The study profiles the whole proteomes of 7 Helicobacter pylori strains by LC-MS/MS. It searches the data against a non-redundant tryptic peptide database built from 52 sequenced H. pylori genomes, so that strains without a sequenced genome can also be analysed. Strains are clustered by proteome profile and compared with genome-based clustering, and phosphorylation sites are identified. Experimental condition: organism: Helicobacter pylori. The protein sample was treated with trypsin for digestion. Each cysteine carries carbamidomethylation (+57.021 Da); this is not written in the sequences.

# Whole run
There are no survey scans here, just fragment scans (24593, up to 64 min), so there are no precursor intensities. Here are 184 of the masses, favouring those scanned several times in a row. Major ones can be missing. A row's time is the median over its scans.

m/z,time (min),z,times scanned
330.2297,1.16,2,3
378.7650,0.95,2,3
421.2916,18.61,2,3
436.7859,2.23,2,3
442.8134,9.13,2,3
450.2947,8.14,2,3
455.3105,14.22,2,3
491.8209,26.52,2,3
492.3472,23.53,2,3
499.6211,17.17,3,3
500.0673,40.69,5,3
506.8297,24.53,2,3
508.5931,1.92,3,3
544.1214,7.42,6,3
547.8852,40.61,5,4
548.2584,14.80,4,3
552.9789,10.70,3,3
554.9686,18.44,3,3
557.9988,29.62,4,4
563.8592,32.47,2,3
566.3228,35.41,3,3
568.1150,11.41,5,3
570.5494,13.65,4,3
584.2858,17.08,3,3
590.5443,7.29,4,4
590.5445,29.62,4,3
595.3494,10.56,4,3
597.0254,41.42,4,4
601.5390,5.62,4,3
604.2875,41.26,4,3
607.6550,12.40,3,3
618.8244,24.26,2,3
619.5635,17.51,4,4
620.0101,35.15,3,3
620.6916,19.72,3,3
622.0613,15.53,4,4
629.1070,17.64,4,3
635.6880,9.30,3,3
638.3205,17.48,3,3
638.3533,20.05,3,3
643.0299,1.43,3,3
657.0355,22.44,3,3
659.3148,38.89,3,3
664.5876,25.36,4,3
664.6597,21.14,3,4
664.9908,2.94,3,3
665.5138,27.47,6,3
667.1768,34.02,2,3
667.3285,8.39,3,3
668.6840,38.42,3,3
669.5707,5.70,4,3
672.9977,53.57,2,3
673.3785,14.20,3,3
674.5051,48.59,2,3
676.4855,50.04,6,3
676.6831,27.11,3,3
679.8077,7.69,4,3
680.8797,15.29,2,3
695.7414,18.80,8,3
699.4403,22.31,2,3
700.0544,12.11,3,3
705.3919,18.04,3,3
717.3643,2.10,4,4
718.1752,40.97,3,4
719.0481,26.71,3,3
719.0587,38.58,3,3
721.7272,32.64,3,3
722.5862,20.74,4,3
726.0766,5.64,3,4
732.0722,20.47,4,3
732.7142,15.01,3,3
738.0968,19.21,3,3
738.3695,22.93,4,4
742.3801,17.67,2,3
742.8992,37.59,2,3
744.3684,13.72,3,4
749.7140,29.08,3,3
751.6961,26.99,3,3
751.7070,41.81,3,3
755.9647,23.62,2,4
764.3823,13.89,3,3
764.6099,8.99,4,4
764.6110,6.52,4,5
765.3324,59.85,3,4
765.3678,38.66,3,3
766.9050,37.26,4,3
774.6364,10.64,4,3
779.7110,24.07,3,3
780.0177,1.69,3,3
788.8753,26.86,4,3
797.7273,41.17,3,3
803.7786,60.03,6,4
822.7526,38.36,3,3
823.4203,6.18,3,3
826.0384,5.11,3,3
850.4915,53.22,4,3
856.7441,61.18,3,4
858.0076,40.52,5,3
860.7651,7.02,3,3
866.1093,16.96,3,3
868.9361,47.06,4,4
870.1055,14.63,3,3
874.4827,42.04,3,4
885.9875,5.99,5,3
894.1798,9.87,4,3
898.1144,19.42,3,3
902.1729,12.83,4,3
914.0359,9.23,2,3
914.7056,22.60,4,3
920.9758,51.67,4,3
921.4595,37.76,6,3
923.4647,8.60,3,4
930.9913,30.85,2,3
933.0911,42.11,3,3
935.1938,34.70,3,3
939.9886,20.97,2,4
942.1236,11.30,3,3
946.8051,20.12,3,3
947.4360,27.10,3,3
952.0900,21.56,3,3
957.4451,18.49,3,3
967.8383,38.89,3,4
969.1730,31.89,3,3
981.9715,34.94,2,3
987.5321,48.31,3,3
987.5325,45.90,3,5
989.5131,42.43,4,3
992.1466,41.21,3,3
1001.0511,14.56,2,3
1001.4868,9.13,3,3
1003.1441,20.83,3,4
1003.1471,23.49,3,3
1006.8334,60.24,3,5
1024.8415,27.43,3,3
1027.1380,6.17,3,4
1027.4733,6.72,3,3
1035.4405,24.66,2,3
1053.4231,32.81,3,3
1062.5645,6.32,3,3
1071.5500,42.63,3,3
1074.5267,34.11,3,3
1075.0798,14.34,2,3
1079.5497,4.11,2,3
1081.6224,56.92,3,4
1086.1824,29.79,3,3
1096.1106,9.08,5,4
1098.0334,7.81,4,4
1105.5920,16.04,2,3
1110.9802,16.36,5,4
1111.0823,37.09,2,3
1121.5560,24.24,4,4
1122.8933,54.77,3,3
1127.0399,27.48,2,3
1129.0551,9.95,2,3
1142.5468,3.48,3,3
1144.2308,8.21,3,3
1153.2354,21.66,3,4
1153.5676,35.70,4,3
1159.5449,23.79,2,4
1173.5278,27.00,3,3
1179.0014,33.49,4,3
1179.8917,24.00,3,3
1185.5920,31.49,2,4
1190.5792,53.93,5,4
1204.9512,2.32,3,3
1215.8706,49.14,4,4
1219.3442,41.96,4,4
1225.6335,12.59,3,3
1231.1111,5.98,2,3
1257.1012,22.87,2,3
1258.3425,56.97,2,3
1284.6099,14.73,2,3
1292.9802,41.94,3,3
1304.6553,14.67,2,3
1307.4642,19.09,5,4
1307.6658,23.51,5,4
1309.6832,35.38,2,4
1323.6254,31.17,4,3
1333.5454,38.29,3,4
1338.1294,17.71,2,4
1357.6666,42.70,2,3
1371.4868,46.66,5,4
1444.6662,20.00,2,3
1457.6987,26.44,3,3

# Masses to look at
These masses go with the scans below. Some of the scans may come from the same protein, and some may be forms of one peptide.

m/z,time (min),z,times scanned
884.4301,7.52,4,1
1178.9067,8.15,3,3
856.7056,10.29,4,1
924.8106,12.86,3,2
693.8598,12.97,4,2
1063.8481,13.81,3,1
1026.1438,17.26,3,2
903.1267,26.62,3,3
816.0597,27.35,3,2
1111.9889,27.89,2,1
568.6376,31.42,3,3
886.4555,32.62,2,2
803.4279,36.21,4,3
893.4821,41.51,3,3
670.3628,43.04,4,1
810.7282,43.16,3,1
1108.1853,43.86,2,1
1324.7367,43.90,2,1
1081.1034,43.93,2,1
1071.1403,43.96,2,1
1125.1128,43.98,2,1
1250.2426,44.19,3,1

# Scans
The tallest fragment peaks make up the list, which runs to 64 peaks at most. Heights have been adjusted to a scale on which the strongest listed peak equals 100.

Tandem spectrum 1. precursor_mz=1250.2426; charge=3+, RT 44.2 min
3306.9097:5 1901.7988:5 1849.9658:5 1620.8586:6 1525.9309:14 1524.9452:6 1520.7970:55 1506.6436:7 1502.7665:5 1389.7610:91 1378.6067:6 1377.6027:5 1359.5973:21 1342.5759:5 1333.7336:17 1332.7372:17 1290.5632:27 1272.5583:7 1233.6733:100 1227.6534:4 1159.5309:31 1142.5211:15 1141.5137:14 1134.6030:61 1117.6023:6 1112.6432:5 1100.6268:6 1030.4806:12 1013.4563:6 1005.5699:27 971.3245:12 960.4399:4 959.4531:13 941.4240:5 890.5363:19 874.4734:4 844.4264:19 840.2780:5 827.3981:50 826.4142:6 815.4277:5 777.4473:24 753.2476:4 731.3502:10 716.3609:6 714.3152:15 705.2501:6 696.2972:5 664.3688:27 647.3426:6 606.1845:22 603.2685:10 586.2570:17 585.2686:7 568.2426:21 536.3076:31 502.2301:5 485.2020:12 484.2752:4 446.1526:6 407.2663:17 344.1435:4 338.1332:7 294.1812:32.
Best hit: QPEFTQIDAEMSFCSENDVMGVVEDLLQEIFK
Conf.: 99%
Fragment annotation:
| m/z | ion |
|---|---|
| 294.1812 | y2 |
| 338.1332 | b3-NH3 |
| 344.1435 | int(VED) |
| 407.2663 | y3 |
| 446.1526 | int(SEND) |
| 484.2752 | int(LLQE) |
| 485.2020 | b4-NH3 |
| 502.2301 | b4 |
| 536.3076 | y4 |
| 585.2686 | b5-H2O |
| 586.2570 | b5-NH3 |
| 603.2685 | b5 |
| 647.3426 | y5-NH3 |
| 664.3688 | y5 |
| 714.3152 | b6-NH3 |
| 716.3609 | int(PEFTQI) |
| 731.3502 | b6 |
| 777.4473 | y6 |
| 826.4142 | b7-H2O |
| 827.3981 | b7-NH3 |
| 844.4264 | b7 |
| 890.5363 | y7 |
| 941.4240 | b8-H2O |
| 959.4531 | b8 |
| 1005.5699 | y8 |
| 1013.4563 | b9-NH3 |
| 1030.4806 | b9 |
| 1134.6030 | y9 |
| 1141.5137 | b10-H2O |
| 1142.5211 | b10-NH3 |
| 1159.5309 | b10 |
| 1233.6733 | y10 |
| 1272.5583 | b11-H2O |
| 1290.5632 | b11 |
| 1332.7372 | y11 |
| 1333.7336 | y11 M+1 |
| 1359.5973 | b12-H2O |
| 1377.6027 | b12 |
| 1378.6067 | b12 M+1 |
| 1389.7610 | y12 |
| 1502.7665 | y13-H2O |
| 1506.6436 | b13-H2O |
| 1520.7970 | y13 |

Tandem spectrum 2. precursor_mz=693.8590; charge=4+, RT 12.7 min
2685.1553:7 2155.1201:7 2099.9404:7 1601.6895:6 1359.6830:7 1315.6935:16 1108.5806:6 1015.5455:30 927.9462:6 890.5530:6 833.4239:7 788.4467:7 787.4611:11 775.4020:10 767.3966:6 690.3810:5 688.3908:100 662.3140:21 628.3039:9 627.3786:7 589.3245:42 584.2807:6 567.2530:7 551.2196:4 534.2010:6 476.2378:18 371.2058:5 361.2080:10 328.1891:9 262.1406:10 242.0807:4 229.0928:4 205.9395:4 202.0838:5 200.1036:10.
Best hit: AQFDSLIGNANNLVSNVNNVVLDVDK
Conf.: 90%
Fragment annotation:
| m/z | ion |
|---|---|
| 200.1036 | b2 |
| 202.0838 | int(SN) |
| 229.0928 | int(NN) |
| 262.1406 | y2 |
| 328.1891 | int(VLD) |
| 361.2080 | y3 |
| 476.2378 | y4 |
| 589.3245 | y5 |
| 662.3140 | b6 |
| 688.3908 | y6 |
| 775.4020 | b7 |
| 787.4611 | y7 |
| 1015.5455 | y9 |
| 1315.6935 | y12 |

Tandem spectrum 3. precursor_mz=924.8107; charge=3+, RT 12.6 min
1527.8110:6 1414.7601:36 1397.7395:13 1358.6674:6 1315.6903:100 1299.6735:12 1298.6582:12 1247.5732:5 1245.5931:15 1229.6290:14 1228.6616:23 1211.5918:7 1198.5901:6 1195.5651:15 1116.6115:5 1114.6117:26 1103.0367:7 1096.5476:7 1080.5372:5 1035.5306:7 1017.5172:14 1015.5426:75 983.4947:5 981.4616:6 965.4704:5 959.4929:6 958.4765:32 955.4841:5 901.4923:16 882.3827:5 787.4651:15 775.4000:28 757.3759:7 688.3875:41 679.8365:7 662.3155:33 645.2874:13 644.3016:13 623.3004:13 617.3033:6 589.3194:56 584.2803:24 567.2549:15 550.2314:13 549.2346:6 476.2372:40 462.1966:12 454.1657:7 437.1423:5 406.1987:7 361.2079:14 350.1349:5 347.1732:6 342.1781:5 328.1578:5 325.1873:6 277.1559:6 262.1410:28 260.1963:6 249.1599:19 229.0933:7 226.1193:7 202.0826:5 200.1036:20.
Same neutral mass as scan 2, in a different charge state and at about the same time. The peaks in common include scan 2's y2, y3, y4, y5, y6, y7, y9 and y12.
Best hit: AQFDSLIGNANNLVSNVNNVVLDVDK
Conf.: 99%
Fragment annotation:
| m/z | ion |
|---|---|
| 200.1036 | b2 |
| 202.0826 | int(SN) |
| 229.0933 | int(NN) |
| 262.1410 | y2 |
| 342.1781 | int(NNL) |
| 347.1732 | b3 |
| 350.1349 | int(FDS) |
| 361.2079 | y3 |
| 462.1966 | b4 |
| 476.2372 | y4 |
| 549.2346 | b5 |
| 589.3194 | y5 |
| 644.3016 | b6-H2O |
| 645.2874 | b6-NH3 |
| 662.3155 | b6 |
| 688.3875 | y6 |
| 775.4000 | b7 |
| 787.4651 | y7 |
| 901.4923 | y8 |
| 1015.5426 | y9 |
| 1017.5172 | b10 |
| 1114.6117 | y10 |
| 1228.6616 | y11 |
| 1245.5931 | b12 |
| 1298.6582 | y12-NH3 |
| 1315.6903 | y12 |
| 1358.6674 | b13 |
| 1397.7395 | y13-NH3 |
| 1414.7601 | y13 |

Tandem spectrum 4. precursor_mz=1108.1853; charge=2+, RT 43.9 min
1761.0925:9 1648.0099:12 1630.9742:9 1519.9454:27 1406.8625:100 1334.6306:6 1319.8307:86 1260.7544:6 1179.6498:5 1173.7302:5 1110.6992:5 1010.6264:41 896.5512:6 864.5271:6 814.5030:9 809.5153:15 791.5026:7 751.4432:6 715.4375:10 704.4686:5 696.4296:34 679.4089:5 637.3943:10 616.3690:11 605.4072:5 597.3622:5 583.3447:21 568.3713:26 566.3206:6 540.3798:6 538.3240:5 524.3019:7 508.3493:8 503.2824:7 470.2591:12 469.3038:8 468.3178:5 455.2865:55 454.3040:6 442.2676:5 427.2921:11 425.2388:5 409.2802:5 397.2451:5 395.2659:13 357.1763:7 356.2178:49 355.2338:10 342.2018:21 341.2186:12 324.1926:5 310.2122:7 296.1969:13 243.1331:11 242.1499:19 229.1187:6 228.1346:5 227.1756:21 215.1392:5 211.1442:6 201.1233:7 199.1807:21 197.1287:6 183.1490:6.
Best hit: IIEVLQISPIVPVVVIENIK
Conf.: 99%
Fragment annotation:
| m/z | ion |
|---|---|
| 183.1490 | int(PI-CO) |
| 197.1287 | int(VP) |
| 199.1807 | a2 |
| 201.1233 | int(IS) |
| 211.1442 | int(PI) |
| 215.1392 | int(IE-CO) |
| 227.1756 | b2 |
| 228.1346 | int(NI) |
| 229.1187 | int(EV) |
| 242.1499 | int(LQ) |
| 243.1331 | int(IE) |
| 296.1969 | int(VPV) |
| 310.2122 | int(PIV) |
| 324.1926 | int(IEV-H2O) |
| 341.2186 | int(VLQ) |
| 342.2018 | int(IEV) |
| 355.2338 | int(LQI) |
| 356.2178 | b3 |
| 357.1763 | int(IEN) |
| 395.2659 | int(VPVV) |
| 397.2451 | int(SPIV) |
| 409.2802 | int(IVPV) |
| 427.2921 | a4 |
| 442.2676 | int(LQIS) |
| 454.3040 | int(VLQI) |
| 455.2865 | b4 |
| 470.2591 | int(EVLQ) |
| 503.2824 | y4 |
| 508.3493 | int(PVVVI) |
| 540.3798 | a5 |
| 568.3713 | b5 |
| 605.4072 | int(PIVPVV) |
| 616.3690 | y5 |
| 637.3943 | int(PVVVIE) |
| 679.4089 | b6-NH3 |
| 696.4296 | b6 |
| 715.4375 | y6 |
| 791.5026 | b7-H2O |
| 809.5153 | b7 |
| 814.5030 | y7 |
| 896.5512 | b8 |
| 1010.6264 | y9 |
| 1319.8307 | y12 |
| 1406.8625 | y13 |
| 1519.9454 | y14 |
| 1630.9742 | y15-NH3 |
| 1648.0099 | y15 |
| 1761.0925 | y16 |

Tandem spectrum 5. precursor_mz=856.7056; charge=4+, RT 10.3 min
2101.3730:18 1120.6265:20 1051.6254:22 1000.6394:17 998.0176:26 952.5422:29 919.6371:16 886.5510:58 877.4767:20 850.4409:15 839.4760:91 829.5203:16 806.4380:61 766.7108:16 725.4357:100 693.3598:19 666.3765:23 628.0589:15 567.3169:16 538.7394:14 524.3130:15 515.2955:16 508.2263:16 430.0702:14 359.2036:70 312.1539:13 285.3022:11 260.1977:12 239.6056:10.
Best hit: unknown

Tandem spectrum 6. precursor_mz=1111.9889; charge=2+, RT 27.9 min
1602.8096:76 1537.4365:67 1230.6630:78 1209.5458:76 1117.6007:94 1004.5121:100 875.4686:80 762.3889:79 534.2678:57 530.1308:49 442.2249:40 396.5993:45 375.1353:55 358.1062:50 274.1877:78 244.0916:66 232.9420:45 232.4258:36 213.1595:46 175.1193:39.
Best hit: no reliable match

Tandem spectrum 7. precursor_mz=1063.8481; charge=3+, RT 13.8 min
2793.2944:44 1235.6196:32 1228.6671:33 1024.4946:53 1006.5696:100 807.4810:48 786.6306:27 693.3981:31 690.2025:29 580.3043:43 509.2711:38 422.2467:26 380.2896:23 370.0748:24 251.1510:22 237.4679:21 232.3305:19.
Best hit: VSSATYITGDDDKDLASTDDIEALIASFGAK
Conf.: 60%
Fragment annotation:
| m/z | ion |
|---|---|
| 422.2467 | y4 |
| 509.2711 | y5 |
| 580.3043 | y6 |
| 693.3981 | y7 |
| 1006.5696 | y10 |

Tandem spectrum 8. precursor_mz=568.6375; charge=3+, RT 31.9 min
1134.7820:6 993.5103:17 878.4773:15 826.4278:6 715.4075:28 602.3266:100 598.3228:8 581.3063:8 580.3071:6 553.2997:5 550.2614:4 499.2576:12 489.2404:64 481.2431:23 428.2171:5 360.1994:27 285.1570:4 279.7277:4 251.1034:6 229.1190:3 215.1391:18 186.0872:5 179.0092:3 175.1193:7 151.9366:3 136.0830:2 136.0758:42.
Best hit: ELANAVIDYLLENAR
Conf.: 99%
Fragment annotation:
| m/z | ion |
|---|---|
| 136.0758 | Imm-Y |
| 175.1193 | y1 |
| 186.0872 | int(AN) |
| 215.1391 | a2 |
| 229.1190 | int(ID) |
| 285.1570 | int(NAV) |
| 360.1994 | y3 |
| 428.2171 | b4 |
| 481.2431 | b5-H2O |
| 489.2404 | y4 |
| 499.2576 | b5 |
| 580.3071 | b6-H2O |
| 598.3228 | b6 |
| 602.3266 | y5 |
| 715.4075 | y6 |
| 826.4278 | b8 |
| 878.4773 | y7 |
| 993.5103 | y8 |

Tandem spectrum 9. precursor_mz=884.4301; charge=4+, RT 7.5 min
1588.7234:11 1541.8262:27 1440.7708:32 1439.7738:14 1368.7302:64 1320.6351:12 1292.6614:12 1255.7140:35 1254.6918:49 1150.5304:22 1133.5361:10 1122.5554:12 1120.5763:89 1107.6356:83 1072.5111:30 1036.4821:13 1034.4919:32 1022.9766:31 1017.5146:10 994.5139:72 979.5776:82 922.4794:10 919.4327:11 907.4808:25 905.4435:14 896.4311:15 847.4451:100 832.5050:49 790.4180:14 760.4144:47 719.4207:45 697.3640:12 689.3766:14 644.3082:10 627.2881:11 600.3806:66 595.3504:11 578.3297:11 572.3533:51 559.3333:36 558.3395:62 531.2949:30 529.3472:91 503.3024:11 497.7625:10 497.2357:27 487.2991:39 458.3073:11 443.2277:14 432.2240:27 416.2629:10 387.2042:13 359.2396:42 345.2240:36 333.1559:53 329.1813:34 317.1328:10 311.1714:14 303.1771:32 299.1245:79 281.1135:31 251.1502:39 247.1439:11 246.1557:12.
Best hit: GQFVVFSMPEIGVVGANSKDDESFFSCAGILAR
Conf.: 90%
Fragment annotation:
| m/z | ion |
|---|---|
| 246.1557 | y2 |
| 333.1559 | b3 |
| 359.2396 | y3 |
| 432.2240 | b4 |
| 497.7625 | y9^2 |
| 529.3472 | y5 |
| 531.2949 | b5 |
| 600.3806 | y6 |
| 760.4144 | y7 |
| 847.4451 | y8 |
| 896.4311 | b8 |
| 994.5139 | y9 |
| 1022.9766 | y19^2 |
| 1072.5111 | y20^2 |
| 1588.7234 | b30^2 |
Likely interfering peptide: INTANFQFLFNLGLR (2+, m/z 884.48): b3 329.1813, y3 345.2240, y4 458.3073, y5 572.3533, y6 719.4207, y7 832.5050, y8 979.5776, y9 1107.6356, y10 1254.6918, y12 1439.7738

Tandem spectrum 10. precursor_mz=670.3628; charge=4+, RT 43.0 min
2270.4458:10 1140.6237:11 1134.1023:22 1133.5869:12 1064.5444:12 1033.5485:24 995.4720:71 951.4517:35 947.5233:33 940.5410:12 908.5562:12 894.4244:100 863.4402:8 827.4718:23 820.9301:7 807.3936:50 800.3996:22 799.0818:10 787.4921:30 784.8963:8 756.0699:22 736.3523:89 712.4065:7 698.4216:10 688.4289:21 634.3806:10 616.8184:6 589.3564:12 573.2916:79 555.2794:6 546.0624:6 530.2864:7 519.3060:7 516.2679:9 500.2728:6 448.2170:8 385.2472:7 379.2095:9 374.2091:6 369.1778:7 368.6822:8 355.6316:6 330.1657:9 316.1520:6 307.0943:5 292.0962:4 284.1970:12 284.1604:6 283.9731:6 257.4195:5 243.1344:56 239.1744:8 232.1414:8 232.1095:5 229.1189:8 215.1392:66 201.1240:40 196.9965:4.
Best hit: GIIESLDLLRPIYSLTSAYGHFGR
Conf.: 99%
Fragment annotation:
| m/z | ion |
|---|---|
| 201.1240 | int(SL) |
| 215.1392 | int(LT) |
| 229.1189 | int(LD) |
| 232.1414 | y2 |
| 243.1344 | int(IE) |
| 284.1970 | b3 |
| 316.1520 | int(SLD) |
| 330.1657 | int(IES) |
| 368.6822 | y6^2 |
| 374.2091 | int(PIY) |
| 379.2095 | y3 |
| 500.2728 | b5 |
| 516.2679 | y4 |
| 573.2916 | y5 |
| 736.3523 | y6 |
| 756.0699 | y20^3 |
| 784.8963 | y14^2 |
| 799.0818 | y21^3 |
| 807.3936 | y7 |
| 894.4244 | y8 |
| 995.4720 | y9 |
| 1033.5485 | y18^2 |

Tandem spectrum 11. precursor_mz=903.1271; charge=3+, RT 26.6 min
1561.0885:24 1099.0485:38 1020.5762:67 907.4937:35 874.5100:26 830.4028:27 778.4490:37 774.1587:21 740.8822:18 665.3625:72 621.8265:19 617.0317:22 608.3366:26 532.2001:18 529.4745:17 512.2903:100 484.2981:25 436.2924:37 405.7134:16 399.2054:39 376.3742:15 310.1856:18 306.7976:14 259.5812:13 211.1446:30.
Best hit: GMPLIPGVSSSSEVM[+15.9949]QALELGYNALK
Conf.: 90%
Fragment annotation:
| m/z | ion |
|---|---|
| 211.1446 | int(PL) |
| 399.2054 | b4 |
| 484.2981 | a5 |
| 512.2903 | b5 |
| 608.3366 | y5 |
| 665.3625 | y6 |
| 778.4490 | y7 |
| 907.4937 | y8 |
| 1020.5762 | y9 |

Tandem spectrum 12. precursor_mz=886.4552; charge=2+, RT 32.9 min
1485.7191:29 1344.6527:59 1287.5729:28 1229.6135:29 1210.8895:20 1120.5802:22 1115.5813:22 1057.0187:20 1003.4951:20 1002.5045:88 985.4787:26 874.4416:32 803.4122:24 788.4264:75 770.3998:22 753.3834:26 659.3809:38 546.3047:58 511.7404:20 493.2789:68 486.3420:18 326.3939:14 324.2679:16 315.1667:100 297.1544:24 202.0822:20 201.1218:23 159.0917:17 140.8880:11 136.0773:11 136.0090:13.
Best hit: NSLIDNIQAYFFQAK
Conf.: 50%
Other contenders: NSLLDNIQAYFFQAK - 50%
Mass alone cannot separate the I and L versions.
Fragment annotation for the first candidate:
| m/z | ion |
|---|---|
| 136.0773 | Imm-Y |
| 201.1218 | y2-NH3 |
| 202.0822 | b2 |
| 297.1544 | b3-H2O |
| 315.1667 | b3 |
| 493.2789 | y4 |
| 753.3834 | b7-NH3 |
| 770.3998 | b7 |
| 803.4122 | y6 |
| 874.4416 | y7 |
| 985.4787 | y8-NH3 |
| 1002.5045 | y8 |
| 1115.5813 | y9 |
| 1229.6135 | y10 |
| 1344.6527 | y11 |

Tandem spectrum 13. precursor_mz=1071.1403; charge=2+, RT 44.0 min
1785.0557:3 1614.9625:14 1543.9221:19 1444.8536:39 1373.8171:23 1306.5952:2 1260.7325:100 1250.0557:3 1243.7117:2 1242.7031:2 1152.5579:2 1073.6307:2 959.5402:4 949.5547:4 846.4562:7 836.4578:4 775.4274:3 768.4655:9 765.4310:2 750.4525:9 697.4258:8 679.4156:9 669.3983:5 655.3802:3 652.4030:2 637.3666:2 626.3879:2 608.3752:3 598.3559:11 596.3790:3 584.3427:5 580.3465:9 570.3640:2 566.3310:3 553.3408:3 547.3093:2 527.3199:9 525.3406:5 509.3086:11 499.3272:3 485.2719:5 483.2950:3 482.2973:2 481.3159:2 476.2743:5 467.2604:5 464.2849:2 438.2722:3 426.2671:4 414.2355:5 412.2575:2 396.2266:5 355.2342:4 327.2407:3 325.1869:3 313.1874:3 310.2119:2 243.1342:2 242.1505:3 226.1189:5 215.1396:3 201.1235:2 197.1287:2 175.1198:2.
Best hit: ATALGLAVAIPTLIAYNSLLR
Conf.: 99%
Fragment annotation:
| m/z | ion |
|---|---|
| 175.1198 | y1 |
| 197.1287 | int(TL-H2O) |
| 201.1235 | int(SL) |
| 215.1396 | int(TL) |
| 226.1189 | b3-H2O |
| 242.1505 | int(ALG) |
| 355.2342 | int(ALGL) |
| 396.2266 | b5-H2O |
| 414.2355 | b5 |
| 499.3272 | a6 |
| 509.3086 | b6-H2O |
| 527.3199 | b6 |
| 570.3640 | a7 |
| 580.3465 | b7-H2O |
| 598.3559 | b7 |
| 679.4156 | b8-H2O |
| 697.4258 | b8 |
| 750.4525 | b9-H2O |
| 765.4310 | y6 |
| 768.4655 | b9 |
| 836.4578 | y7 |
| 949.5547 | y8 |
| 1243.7117 | y11-NH3 |
| 1260.7325 | y11 |
| 1373.8171 | y12 |
| 1444.8536 | y13 |
| 1543.9221 | y14 |
| 1614.9625 | y15 |
| 1785.0557 | y17 |

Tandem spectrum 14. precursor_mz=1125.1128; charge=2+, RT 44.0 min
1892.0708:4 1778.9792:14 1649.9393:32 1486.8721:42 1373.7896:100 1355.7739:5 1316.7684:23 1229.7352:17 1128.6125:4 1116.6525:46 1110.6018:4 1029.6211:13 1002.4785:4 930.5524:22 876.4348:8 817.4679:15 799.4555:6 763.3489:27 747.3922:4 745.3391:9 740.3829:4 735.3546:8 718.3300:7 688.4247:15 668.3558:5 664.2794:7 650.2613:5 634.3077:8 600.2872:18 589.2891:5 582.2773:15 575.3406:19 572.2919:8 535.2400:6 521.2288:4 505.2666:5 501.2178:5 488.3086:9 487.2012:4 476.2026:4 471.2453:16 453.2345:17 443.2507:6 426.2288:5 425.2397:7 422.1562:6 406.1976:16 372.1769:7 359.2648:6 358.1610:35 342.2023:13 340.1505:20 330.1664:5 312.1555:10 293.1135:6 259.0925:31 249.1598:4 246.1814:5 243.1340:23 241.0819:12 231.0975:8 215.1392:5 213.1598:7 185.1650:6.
Best hit: EEVLEYIGSLSVLELSELVK
Conf.: 99%
Fragment annotation:
| m/z | ion |
|---|---|
| 185.1650 | int(VL-CO) |
| 213.1598 | int(VL) |
| 215.1392 | int(LE-CO) |
| 231.0975 | a2 |
| 241.0819 | b2-H2O |
| 243.1340 | int(LE) |
| 246.1814 | y2 |
| 259.0925 | b2 |
| 293.1135 | int(EY) |
| 330.1664 | a3 |
| 340.1505 | b3-H2O |
| 342.2023 | int(EVL) |
| 358.1610 | b3 |
| 359.2648 | y3 |
| 406.1976 | int(LEY) |
| 443.2507 | a4 |
| 453.2345 | b4-H2O |
| 471.2453 | b4 |
| 488.3086 | y4 |
| 505.2666 | int(VLEY) |
| 572.2919 | a5 |
| 575.3406 | y5 |
| 582.2773 | b5-H2O |
| 600.2872 | b5 |
| 688.4247 | y6 |
| 735.3546 | a6 |
| 745.3391 | b6-H2O |
| 763.3489 | b6 |
| 799.4555 | y7-H2O |
| 817.4679 | y7 |
| 876.4348 | b7 |
| 930.5524 | y8 |
| 1002.4785 | b9-H2O |
| 1029.6211 | y9 |
| 1116.6525 | y10 |
| 1229.7352 | y11 |
| 1316.7684 | y12 |
| 1355.7739 | y13-H2O |
| 1373.7896 | y13 |
| 1486.8721 | y14 |
| 1649.9393 | y15 |
| 1778.9792 | y16 |
| 1892.0708 | y17 |

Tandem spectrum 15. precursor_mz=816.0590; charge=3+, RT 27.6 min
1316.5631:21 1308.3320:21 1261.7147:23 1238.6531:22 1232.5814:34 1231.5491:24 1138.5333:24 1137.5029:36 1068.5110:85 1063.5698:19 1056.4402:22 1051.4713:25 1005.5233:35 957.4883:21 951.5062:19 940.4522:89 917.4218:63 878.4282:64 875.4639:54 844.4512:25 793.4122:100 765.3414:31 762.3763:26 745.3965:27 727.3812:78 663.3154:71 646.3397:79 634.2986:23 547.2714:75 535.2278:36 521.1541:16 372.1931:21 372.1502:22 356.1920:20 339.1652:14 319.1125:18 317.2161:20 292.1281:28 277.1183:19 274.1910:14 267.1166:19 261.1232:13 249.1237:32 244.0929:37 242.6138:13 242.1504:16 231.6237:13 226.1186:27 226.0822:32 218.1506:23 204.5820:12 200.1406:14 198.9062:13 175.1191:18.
Best hit: EFLQNLVNEQYQM[+15.9949]FVDDVAK
Conf.: 99%
Fragment annotation:
| m/z | ion |
|---|---|
| 200.1406 | y2-H2O |
| 218.1506 | y2 |
| 226.0822 | int(NE-H2O) |
| 242.1504 | int(LQ) |
| 244.0929 | int(NE) |
| 249.1237 | a2 |
| 277.1183 | b2 |
| 292.1281 | int(QY) |
| 317.2161 | y3 |
| 356.1920 | int(LQN) |
| 372.1502 | int(NEQ) |
| 372.1931 | b3-H2O |
| 547.2714 | y5 |
| 646.3397 | y6 |
| 727.3812 | b6-H2O |
| 745.3965 | b6 |
| 793.4122 | y7 |
| 844.4512 | b7 |
| 940.4522 | y8 |
| 1051.4713 | y9-NH3 |
| 1068.5110 | y9 |
| 1231.5491 | y10 |

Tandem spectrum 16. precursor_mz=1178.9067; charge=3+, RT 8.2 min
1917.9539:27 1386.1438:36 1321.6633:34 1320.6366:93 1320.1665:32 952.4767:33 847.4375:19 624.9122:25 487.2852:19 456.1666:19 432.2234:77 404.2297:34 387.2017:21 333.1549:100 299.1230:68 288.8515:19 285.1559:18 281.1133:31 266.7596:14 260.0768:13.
Same neutral mass as scan 9, in a different charge state. Shared peaks include that scan's b3, b4 and y8.
Best hit: GQFVVFSMPEIGVVGANSKDDESFFSCAGILAR
Conf.: 60%
Fragment annotation:
| m/z | ion |
|---|---|
| 333.1549 | b3 |
| 404.2297 | a4 |
| 432.2234 | b4 |
| 847.4375 | y8 |
| 1320.1665 | y25^2 |

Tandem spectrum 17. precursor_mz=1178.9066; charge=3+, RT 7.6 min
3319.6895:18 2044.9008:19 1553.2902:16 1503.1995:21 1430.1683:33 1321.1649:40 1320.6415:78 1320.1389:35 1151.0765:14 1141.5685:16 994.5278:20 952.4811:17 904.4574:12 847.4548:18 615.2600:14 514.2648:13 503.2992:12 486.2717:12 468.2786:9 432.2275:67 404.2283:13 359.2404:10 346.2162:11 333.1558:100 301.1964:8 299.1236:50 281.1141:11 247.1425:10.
The same neutral mass as scan 9, at another charge and at about the same time. Shared peaks include that scan's b3, b4, y3, y8 and y9.
Best hit: GQFVVFSMPEIGVVGANSKDDESFFSCAGILAR
Conf.: 90%
Fragment annotation:
| m/z | ion |
|---|---|
| 247.1425 | int(FV) |
| 333.1558 | b3 |
| 359.2404 | y3 |
| 404.2283 | a4 |
| 432.2275 | b4 |
| 514.2648 | b5-NH3 |
| 847.4548 | y8 |
| 994.5278 | y9 |
| 1141.5685 | y10 |
| 1320.1389 | y25^2 |
| 1320.6415 | y25^2 M+1 |
| 2044.9008 | y19 |

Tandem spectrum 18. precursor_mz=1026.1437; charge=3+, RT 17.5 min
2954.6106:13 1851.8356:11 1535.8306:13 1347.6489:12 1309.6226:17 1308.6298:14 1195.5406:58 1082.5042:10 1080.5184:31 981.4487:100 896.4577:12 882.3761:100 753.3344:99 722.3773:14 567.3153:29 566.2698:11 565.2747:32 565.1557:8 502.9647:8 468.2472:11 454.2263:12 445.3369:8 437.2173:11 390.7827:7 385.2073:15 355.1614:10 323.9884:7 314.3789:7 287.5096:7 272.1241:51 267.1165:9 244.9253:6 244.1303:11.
Best hit: M[+15.9949]PVLAYARGVMASGSYYAGMQASEVYASK selected as M+2
Conf.: 30%
Other contenders: M[+15.9949]PVLAYARGVMASGSYYAGMQ[+0.9840]ASEVYASK selected as M+1 - 10%; MPVLAYARGVM[+15.9949]ASGSYYAGMQASEVYASK selected as M+2 - 10%; MPVLAYARGVMASGSYYAGM[+15.9949]QASEVYASK selected as M+2 - 5%
Fragment annotation for the first candidate:
| m/z | ion |
|---|---|
| 468.2472 | y4 |
| 567.3153 | y5 |
| 981.4487 | b19^2 |
| 1309.6226 | y25^2 |
| 1851.8356 | y18-H2O |

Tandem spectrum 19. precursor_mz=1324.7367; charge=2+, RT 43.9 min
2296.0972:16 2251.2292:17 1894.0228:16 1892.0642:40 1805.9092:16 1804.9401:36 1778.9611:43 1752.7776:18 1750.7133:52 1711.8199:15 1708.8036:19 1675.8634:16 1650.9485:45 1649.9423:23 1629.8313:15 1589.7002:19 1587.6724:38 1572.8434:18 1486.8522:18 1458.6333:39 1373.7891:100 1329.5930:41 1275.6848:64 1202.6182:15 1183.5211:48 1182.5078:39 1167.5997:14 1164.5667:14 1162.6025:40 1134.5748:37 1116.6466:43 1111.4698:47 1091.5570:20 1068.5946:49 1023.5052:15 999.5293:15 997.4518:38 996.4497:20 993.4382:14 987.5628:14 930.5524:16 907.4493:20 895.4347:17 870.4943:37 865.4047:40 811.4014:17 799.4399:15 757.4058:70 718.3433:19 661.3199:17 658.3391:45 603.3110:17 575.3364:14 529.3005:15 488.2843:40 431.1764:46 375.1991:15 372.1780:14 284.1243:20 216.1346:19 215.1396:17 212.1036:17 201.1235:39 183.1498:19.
Compared with scan 14, this peptide measures about 399.25 Da heavier. The peaks in common include scan 14's y5, y8, y10, y13, y14, y15, y16 and y17. Moved by the same mass: scan 14's b2 to 658.3391 (b6 here), b3 to 757.4058 (b7 here), b4 to 870.4943 (b8 here), b5 to 999.5293 (b9 here), b6 to 1162.6025 (b10 here).
Best hit: AISKEEVLEYIGSLSVLELSELVK
Conf.: 90%
Fragment annotation:
| m/z | ion |
|---|---|
| 529.3005 | b5 |
| 575.3364 | y5 |
| 658.3391 | b6 |
| 757.4058 | b7 |
| 870.4943 | b8 |
| 930.5524 | y8 |
| 987.5628 | y18-NH3^2 |
| 999.5293 | b9 |
| 1116.6466 | y10 |
| 1162.6025 | b10 |
| 1275.6848 | b11 |
| 1373.7891 | y13 |
| 1486.8522 | y14 |
| 1649.9423 | y15 |
| 1650.9485 | y15 M+1 |
| 1778.9611 | y16 |
| 1892.0642 | y17 |

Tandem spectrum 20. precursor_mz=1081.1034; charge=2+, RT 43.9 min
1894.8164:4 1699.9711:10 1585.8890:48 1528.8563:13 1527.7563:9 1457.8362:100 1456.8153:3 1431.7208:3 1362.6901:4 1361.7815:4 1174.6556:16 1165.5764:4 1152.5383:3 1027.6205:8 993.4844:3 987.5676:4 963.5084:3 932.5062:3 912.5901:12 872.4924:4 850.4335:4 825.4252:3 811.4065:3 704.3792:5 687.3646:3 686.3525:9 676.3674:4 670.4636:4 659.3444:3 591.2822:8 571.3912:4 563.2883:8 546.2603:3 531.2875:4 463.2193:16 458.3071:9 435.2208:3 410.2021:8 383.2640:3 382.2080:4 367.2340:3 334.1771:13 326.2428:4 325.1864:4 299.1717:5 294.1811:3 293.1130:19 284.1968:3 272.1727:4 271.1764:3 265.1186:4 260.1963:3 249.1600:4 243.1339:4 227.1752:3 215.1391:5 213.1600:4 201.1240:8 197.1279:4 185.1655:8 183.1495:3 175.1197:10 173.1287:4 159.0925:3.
Best hit: GLYEIGAPSVFDLEVLGLLR
Conf.: 75%
Other contenders: GLYELGAPSVFDLEVLGLLR - 25%
Mass alone cannot separate the I and L versions.
Fragment annotation for the first candidate:
| m/z | ion |
|---|---|
| 175.1197 | y1 |
| 185.1655 | int(VL-CO) |
| 213.1600 | int(VL) |
| 215.1391 | int(EI-CO) |
| 227.1752 | int(LL) |
| 243.1339 | int(EI) |
| 265.1186 | int(YE-CO) |
| 271.1764 | y2-NH3 |
| 284.1968 | int(LGL) |
| 293.1130 | int(YE) |
| 334.1771 | b3 |
| 383.2640 | int(VLGL) |
| 435.2208 | a4 |
| 458.3071 | y4 |
| 463.2193 | b4 |
| 546.2603 | int(PSVFD) |
| 571.3912 | y5 |
| 659.3444 | int(PSVFDL) |
| 670.4636 | y6 |
| 686.3525 | b7-H2O |
| 912.5901 | y8 |
| 1027.6205 | y9 |
| 1362.6901 | b13 |
| 1457.8362 | y13 |
| 1528.8563 | y14 |
| 1585.8890 | y15 |

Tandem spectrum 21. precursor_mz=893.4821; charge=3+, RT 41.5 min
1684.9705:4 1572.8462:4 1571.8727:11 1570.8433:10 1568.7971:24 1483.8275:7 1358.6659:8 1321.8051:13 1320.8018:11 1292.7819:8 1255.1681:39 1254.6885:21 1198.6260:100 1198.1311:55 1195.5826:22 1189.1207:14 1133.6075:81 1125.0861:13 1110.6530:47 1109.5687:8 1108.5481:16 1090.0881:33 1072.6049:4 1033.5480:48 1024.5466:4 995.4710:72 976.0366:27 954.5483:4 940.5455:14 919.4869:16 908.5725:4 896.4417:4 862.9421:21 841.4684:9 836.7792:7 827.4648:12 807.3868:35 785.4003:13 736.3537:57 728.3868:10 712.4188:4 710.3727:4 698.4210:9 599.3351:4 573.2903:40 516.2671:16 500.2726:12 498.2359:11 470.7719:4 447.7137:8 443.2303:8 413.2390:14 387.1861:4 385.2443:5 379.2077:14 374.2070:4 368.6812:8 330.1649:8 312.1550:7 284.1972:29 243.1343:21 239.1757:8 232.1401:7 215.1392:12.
The same neutral mass as scan 10, in a different charge state, but 2 min earlier. Recurring here: that scan's y3, y4, y5, y6, y6^2, y7, y9 and y18^2.
Best hit: GIIESLDLLRPIYSLTSAYGHFGR
Conf.: 99%
Fragment annotation:
| m/z | ion |
|---|---|
| 215.1392 | int(LT) |
| 232.1401 | y2 |
| 243.1343 | int(IE) |
| 284.1972 | b3 |
| 312.1550 | int(IES-H2O) |
| 330.1649 | int(IES) |
| 368.6812 | y6^2 |
| 374.2070 | int(PIY) |
| 379.2077 | y3 |
| 385.2443 | a4 |
| 413.2390 | b4 |
| 447.7137 | y8^2 |
| 498.2359 | y9^2 |
| 500.2726 | b5 |
| 516.2671 | y4 |
| 573.2903 | y5 |
| 710.3727 | b7-H2O |
| 728.3868 | b7 |
| 736.3537 | y6 |
| 807.3868 | y7 |
| 836.7792 | y22^3 |
| 841.4684 | b8 |
| 862.9421 | y15^2 |
| 919.4869 | y16^2 |
| 954.5483 | b9 |
| 976.0366 | y17^2 |
| 995.4710 | y9 |
| 1024.5466 | y18-H2O^2 |
| 1033.5480 | y18^2 |
| 1090.0881 | y19^2 |
| 1108.5481 | y10 |
| 1110.6530 | b10 |
| 1125.0861 | y20-NH3^2 |
| 1133.6075 | y20^2 |
| 1189.1207 | y21-H2O^2 |
| 1195.5826 | y11 |
| 1198.1311 | y21^2 |
| 1198.6260 | y21^2 M+1 |
| 1254.6885 | y22^2 |
| 1320.8018 | b12 |
| 1321.8051 | b12 M+1 |
| 1358.6659 | y12 |
| 1483.8275 | b13 |
| 1568.7971 | y14 |

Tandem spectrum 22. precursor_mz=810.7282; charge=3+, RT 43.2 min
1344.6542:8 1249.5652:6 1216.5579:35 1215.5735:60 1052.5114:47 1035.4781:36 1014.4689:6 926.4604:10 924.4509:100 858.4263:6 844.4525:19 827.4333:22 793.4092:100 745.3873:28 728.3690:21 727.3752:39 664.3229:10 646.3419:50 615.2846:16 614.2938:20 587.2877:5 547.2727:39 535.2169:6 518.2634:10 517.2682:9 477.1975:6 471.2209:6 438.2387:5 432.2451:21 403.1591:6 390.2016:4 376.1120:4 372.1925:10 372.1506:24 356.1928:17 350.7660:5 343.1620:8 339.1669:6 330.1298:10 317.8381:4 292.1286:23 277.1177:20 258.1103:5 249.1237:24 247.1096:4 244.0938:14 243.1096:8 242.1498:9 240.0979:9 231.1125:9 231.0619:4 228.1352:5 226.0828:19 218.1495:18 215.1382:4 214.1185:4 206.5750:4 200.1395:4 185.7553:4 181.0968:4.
Relative to scan 15, this peptide measures about 15.99 Da lighter. Shared peaks include that scan's b2, b6, b7, y2, y5, y6 and y7. Shifted by that mass: scan 15's y8 to 924.4509, y9 to 1052.5114, y10 to 1215.5735.
Best hit: EFLQNLVNEQYQMFVDDVAK
Conf.: 99%
Fragment annotation:
| m/z | ion |
|---|---|
| 200.1395 | y2-H2O |
| 214.1185 | int(VN) |
| 218.1495 | y2 |
| 226.0828 | int(NE-H2O) |
| 228.1352 | int(NL) |
| 231.0619 | int(DD) |
| 240.0979 | int(EQ-H2O) |
| 242.1498 | int(LQ) |
| 243.1096 | int(QN) |
| 244.0938 | int(NE) |
| 249.1237 | a2 |
| 258.1103 | int(EQ) |
| 277.1177 | b2 |
| 292.1286 | int(QY) |
| 330.1298 | int(VDD) |
| 343.1620 | int(VNE) |
| 356.1928 | int(LQN) |
| 372.1506 | int(NEQ) |
| 372.1925 | b3-H2O |
| 390.2016 | b3 |
| 432.2451 | y4 |
| 471.2209 | int(VNEQ) |
| 477.1975 | int(FVDD) |
| 518.2634 | b4 |
| 535.2169 | int(NEQY) |
| 547.2727 | y5 |
| 614.2938 | b5-H2O |
| 615.2846 | b5-NH3 |
| 646.3419 | y6 |
| 727.3752 | b6-H2O |
| 728.3690 | b6-NH3 |
| 745.3873 | b6 |
| 793.4092 | y7 |
| 827.4333 | b7-NH3 |
| 844.4525 | b7 |
| 924.4509 | y8 |
| 1035.4781 | y9-NH3 |
| 1052.5114 | y9 |
| 1215.5735 | y10 |

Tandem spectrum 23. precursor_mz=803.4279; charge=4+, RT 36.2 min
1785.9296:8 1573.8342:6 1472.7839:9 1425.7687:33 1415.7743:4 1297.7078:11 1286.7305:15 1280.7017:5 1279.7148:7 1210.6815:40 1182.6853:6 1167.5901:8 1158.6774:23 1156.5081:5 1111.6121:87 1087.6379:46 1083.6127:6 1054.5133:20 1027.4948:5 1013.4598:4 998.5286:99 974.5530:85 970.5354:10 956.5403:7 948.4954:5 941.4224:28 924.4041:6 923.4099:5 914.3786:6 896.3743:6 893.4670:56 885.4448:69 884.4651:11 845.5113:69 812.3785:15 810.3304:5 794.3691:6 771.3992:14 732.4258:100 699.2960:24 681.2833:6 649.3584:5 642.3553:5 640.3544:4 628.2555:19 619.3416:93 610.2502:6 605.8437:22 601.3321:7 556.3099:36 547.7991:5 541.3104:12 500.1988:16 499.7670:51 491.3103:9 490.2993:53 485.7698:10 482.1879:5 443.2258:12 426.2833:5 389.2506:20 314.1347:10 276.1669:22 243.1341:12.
Best hit: RLGVDTENLLVSQPDTGEQALEILETITR
Conf.: 99%
Fragment annotation:
| m/z | ion |
|---|---|
| 243.1341 | int(LE) |
| 276.1669 | y2 |
| 314.1347 | int(PDT) |
| 389.2506 | y3 |
| 426.2833 | b4 |
| 443.2258 | b8^2 |
| 490.2993 | y4 |
| 499.7670 | b9^2 |
| 500.1988 | int(PDTGE) |
| 541.3104 | b5 |
| 547.7991 | b10-NH3^2 |
| 556.3099 | b10^2 |
| 601.3321 | y5-H2O |
| 605.8437 | b11^2 |
| 619.3416 | y5 |
| 628.2555 | int(PDTGEQ) |
| 640.3544 | b12-H2O^2 |
| 642.3553 | b6 |
| 649.3584 | b12^2 |
| 732.4258 | y6 |
| 771.3992 | b7 |
| 845.5113 | y7 |
| 884.4651 | y16-H2O^2 |
| 885.4448 | b8 |
| 893.4670 | y16^2 |
| 948.4954 | y17-H2O^2 |
| 956.5403 | y8-H2O |
| 970.5354 | a9 |
| 974.5530 | y8 |
| 998.5286 | b9 |
| 1083.6127 | a10 |
| 1087.6379 | y9 |
| 1111.6121 | b10 |
| 1158.6774 | y10 |
| 1182.6853 | a11 |
| 1210.6815 | b11 |
| 1286.7305 | y11 |
| 1297.7078 | b12 |
| 1415.7743 | y12 |
| 1425.7687 | b13 |
| 1573.8342 | y14 |
| 1785.9296 | y16 |

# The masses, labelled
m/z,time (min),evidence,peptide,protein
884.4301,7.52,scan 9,GQFVVFSMPEIGVVGANSKDDESFFSCAGILAR,carA
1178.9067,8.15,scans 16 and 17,GQFVVFSMPEIGVVGANSKDDESFFSCAGILAR,carA
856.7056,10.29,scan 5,no label,-
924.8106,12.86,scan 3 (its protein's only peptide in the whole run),AQFDSLIGNANNLVSNVNNVVLDVDK,MCE family protein (A0A7K1P076) (rests on one peptide)
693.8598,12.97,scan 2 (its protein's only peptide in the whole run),AQFDSLIGNANNLVSNVNNVVLDVDK,MCE family protein (A0A7K1P076) (rests on one peptide)
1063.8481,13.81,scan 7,VSSATYITGDDDKDLASTDDIEALIASFGAK (uncertain),"a variant or close relative of Chemotaxis protein (A0AAE7PHN8), if the peptide is right"
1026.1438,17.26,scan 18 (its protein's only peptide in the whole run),M[+15.9949]PVLAYARGVMASGSYYAGMQASEVYASK selected as M+2 (only a guess),"Endopeptidase IV (A0AAE5U800), if the peptide is right (rests on one peptide)"
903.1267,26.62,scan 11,GMPLIPGVSSSSEVM[+15.9949]QALELGYNALK,2-dehydro-3-deoxy-phosphogluconate aldolase (A0AAE7AS54)
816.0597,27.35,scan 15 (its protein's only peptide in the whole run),EFLQNLVNEQYQM[+15.9949]FVDDVAK,Endopeptidase IV (A0AAE5U800) (rests on one peptide)
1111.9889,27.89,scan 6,no label,-
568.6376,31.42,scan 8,ELANAVIDYLLENAR,DUF262 domain-containing protein (A0A7K1P1V9)
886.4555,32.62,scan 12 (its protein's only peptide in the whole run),NSLIDNIQAYFFQAK (I or L uncertain),Rod shape-determining protein MreC (A0A2T6VFC6) (rests on one peptide)
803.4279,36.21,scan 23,RLGVDTENLLVSQPDTGEQALEILETITR,recA
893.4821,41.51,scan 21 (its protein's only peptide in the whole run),GIIESLDLLRPIYSLTSAYGHFGR,metK (rests on one peptide)
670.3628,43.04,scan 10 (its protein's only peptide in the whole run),GIIESLDLLRPIYSLTSAYGHFGR,metK (rests on one peptide)
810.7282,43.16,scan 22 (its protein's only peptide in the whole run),EFLQNLVNEQYQMFVDDVAK,Endopeptidase IV (A0AAE5U800) (rests on one peptide)
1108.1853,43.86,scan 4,IIEVLQISPIVPVVVIENIK,2-dehydro-3-deoxy-phosphogluconate aldolase (A0AAE7AS54)
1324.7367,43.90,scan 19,AISKEEVLEYIGSLSVLELSELVK,rplL
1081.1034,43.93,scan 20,GLYEIGAPSVFDLEVLGLLR (I or L uncertain),Indole-3-glycerol phosphate synthase (A0A438PU41)
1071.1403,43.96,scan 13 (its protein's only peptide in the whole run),ATALGLAVAIPTLIAYNSLLR,exbB (rests on one peptide)
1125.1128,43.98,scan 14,EEVLEYIGSLSVLELSELVK,rplL
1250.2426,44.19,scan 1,QPEFTQIDAEMSFCSENDVMGVVEDLLQEIFK,aspS

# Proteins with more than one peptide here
- Scans 4 and 11: 2 peptides of 2-dehydro-3-deoxy-phosphogluconate aldolase (HK440_06120, A0AAE7AS54). These scans cover residues 5-24 and 105-130 of its 206 residues.
- Scans 14 and 19: 2 peptides of Large ribosomal subunit protein bL12 (rplL, P55834). These scans cover residues 2-25 of its 125 residues.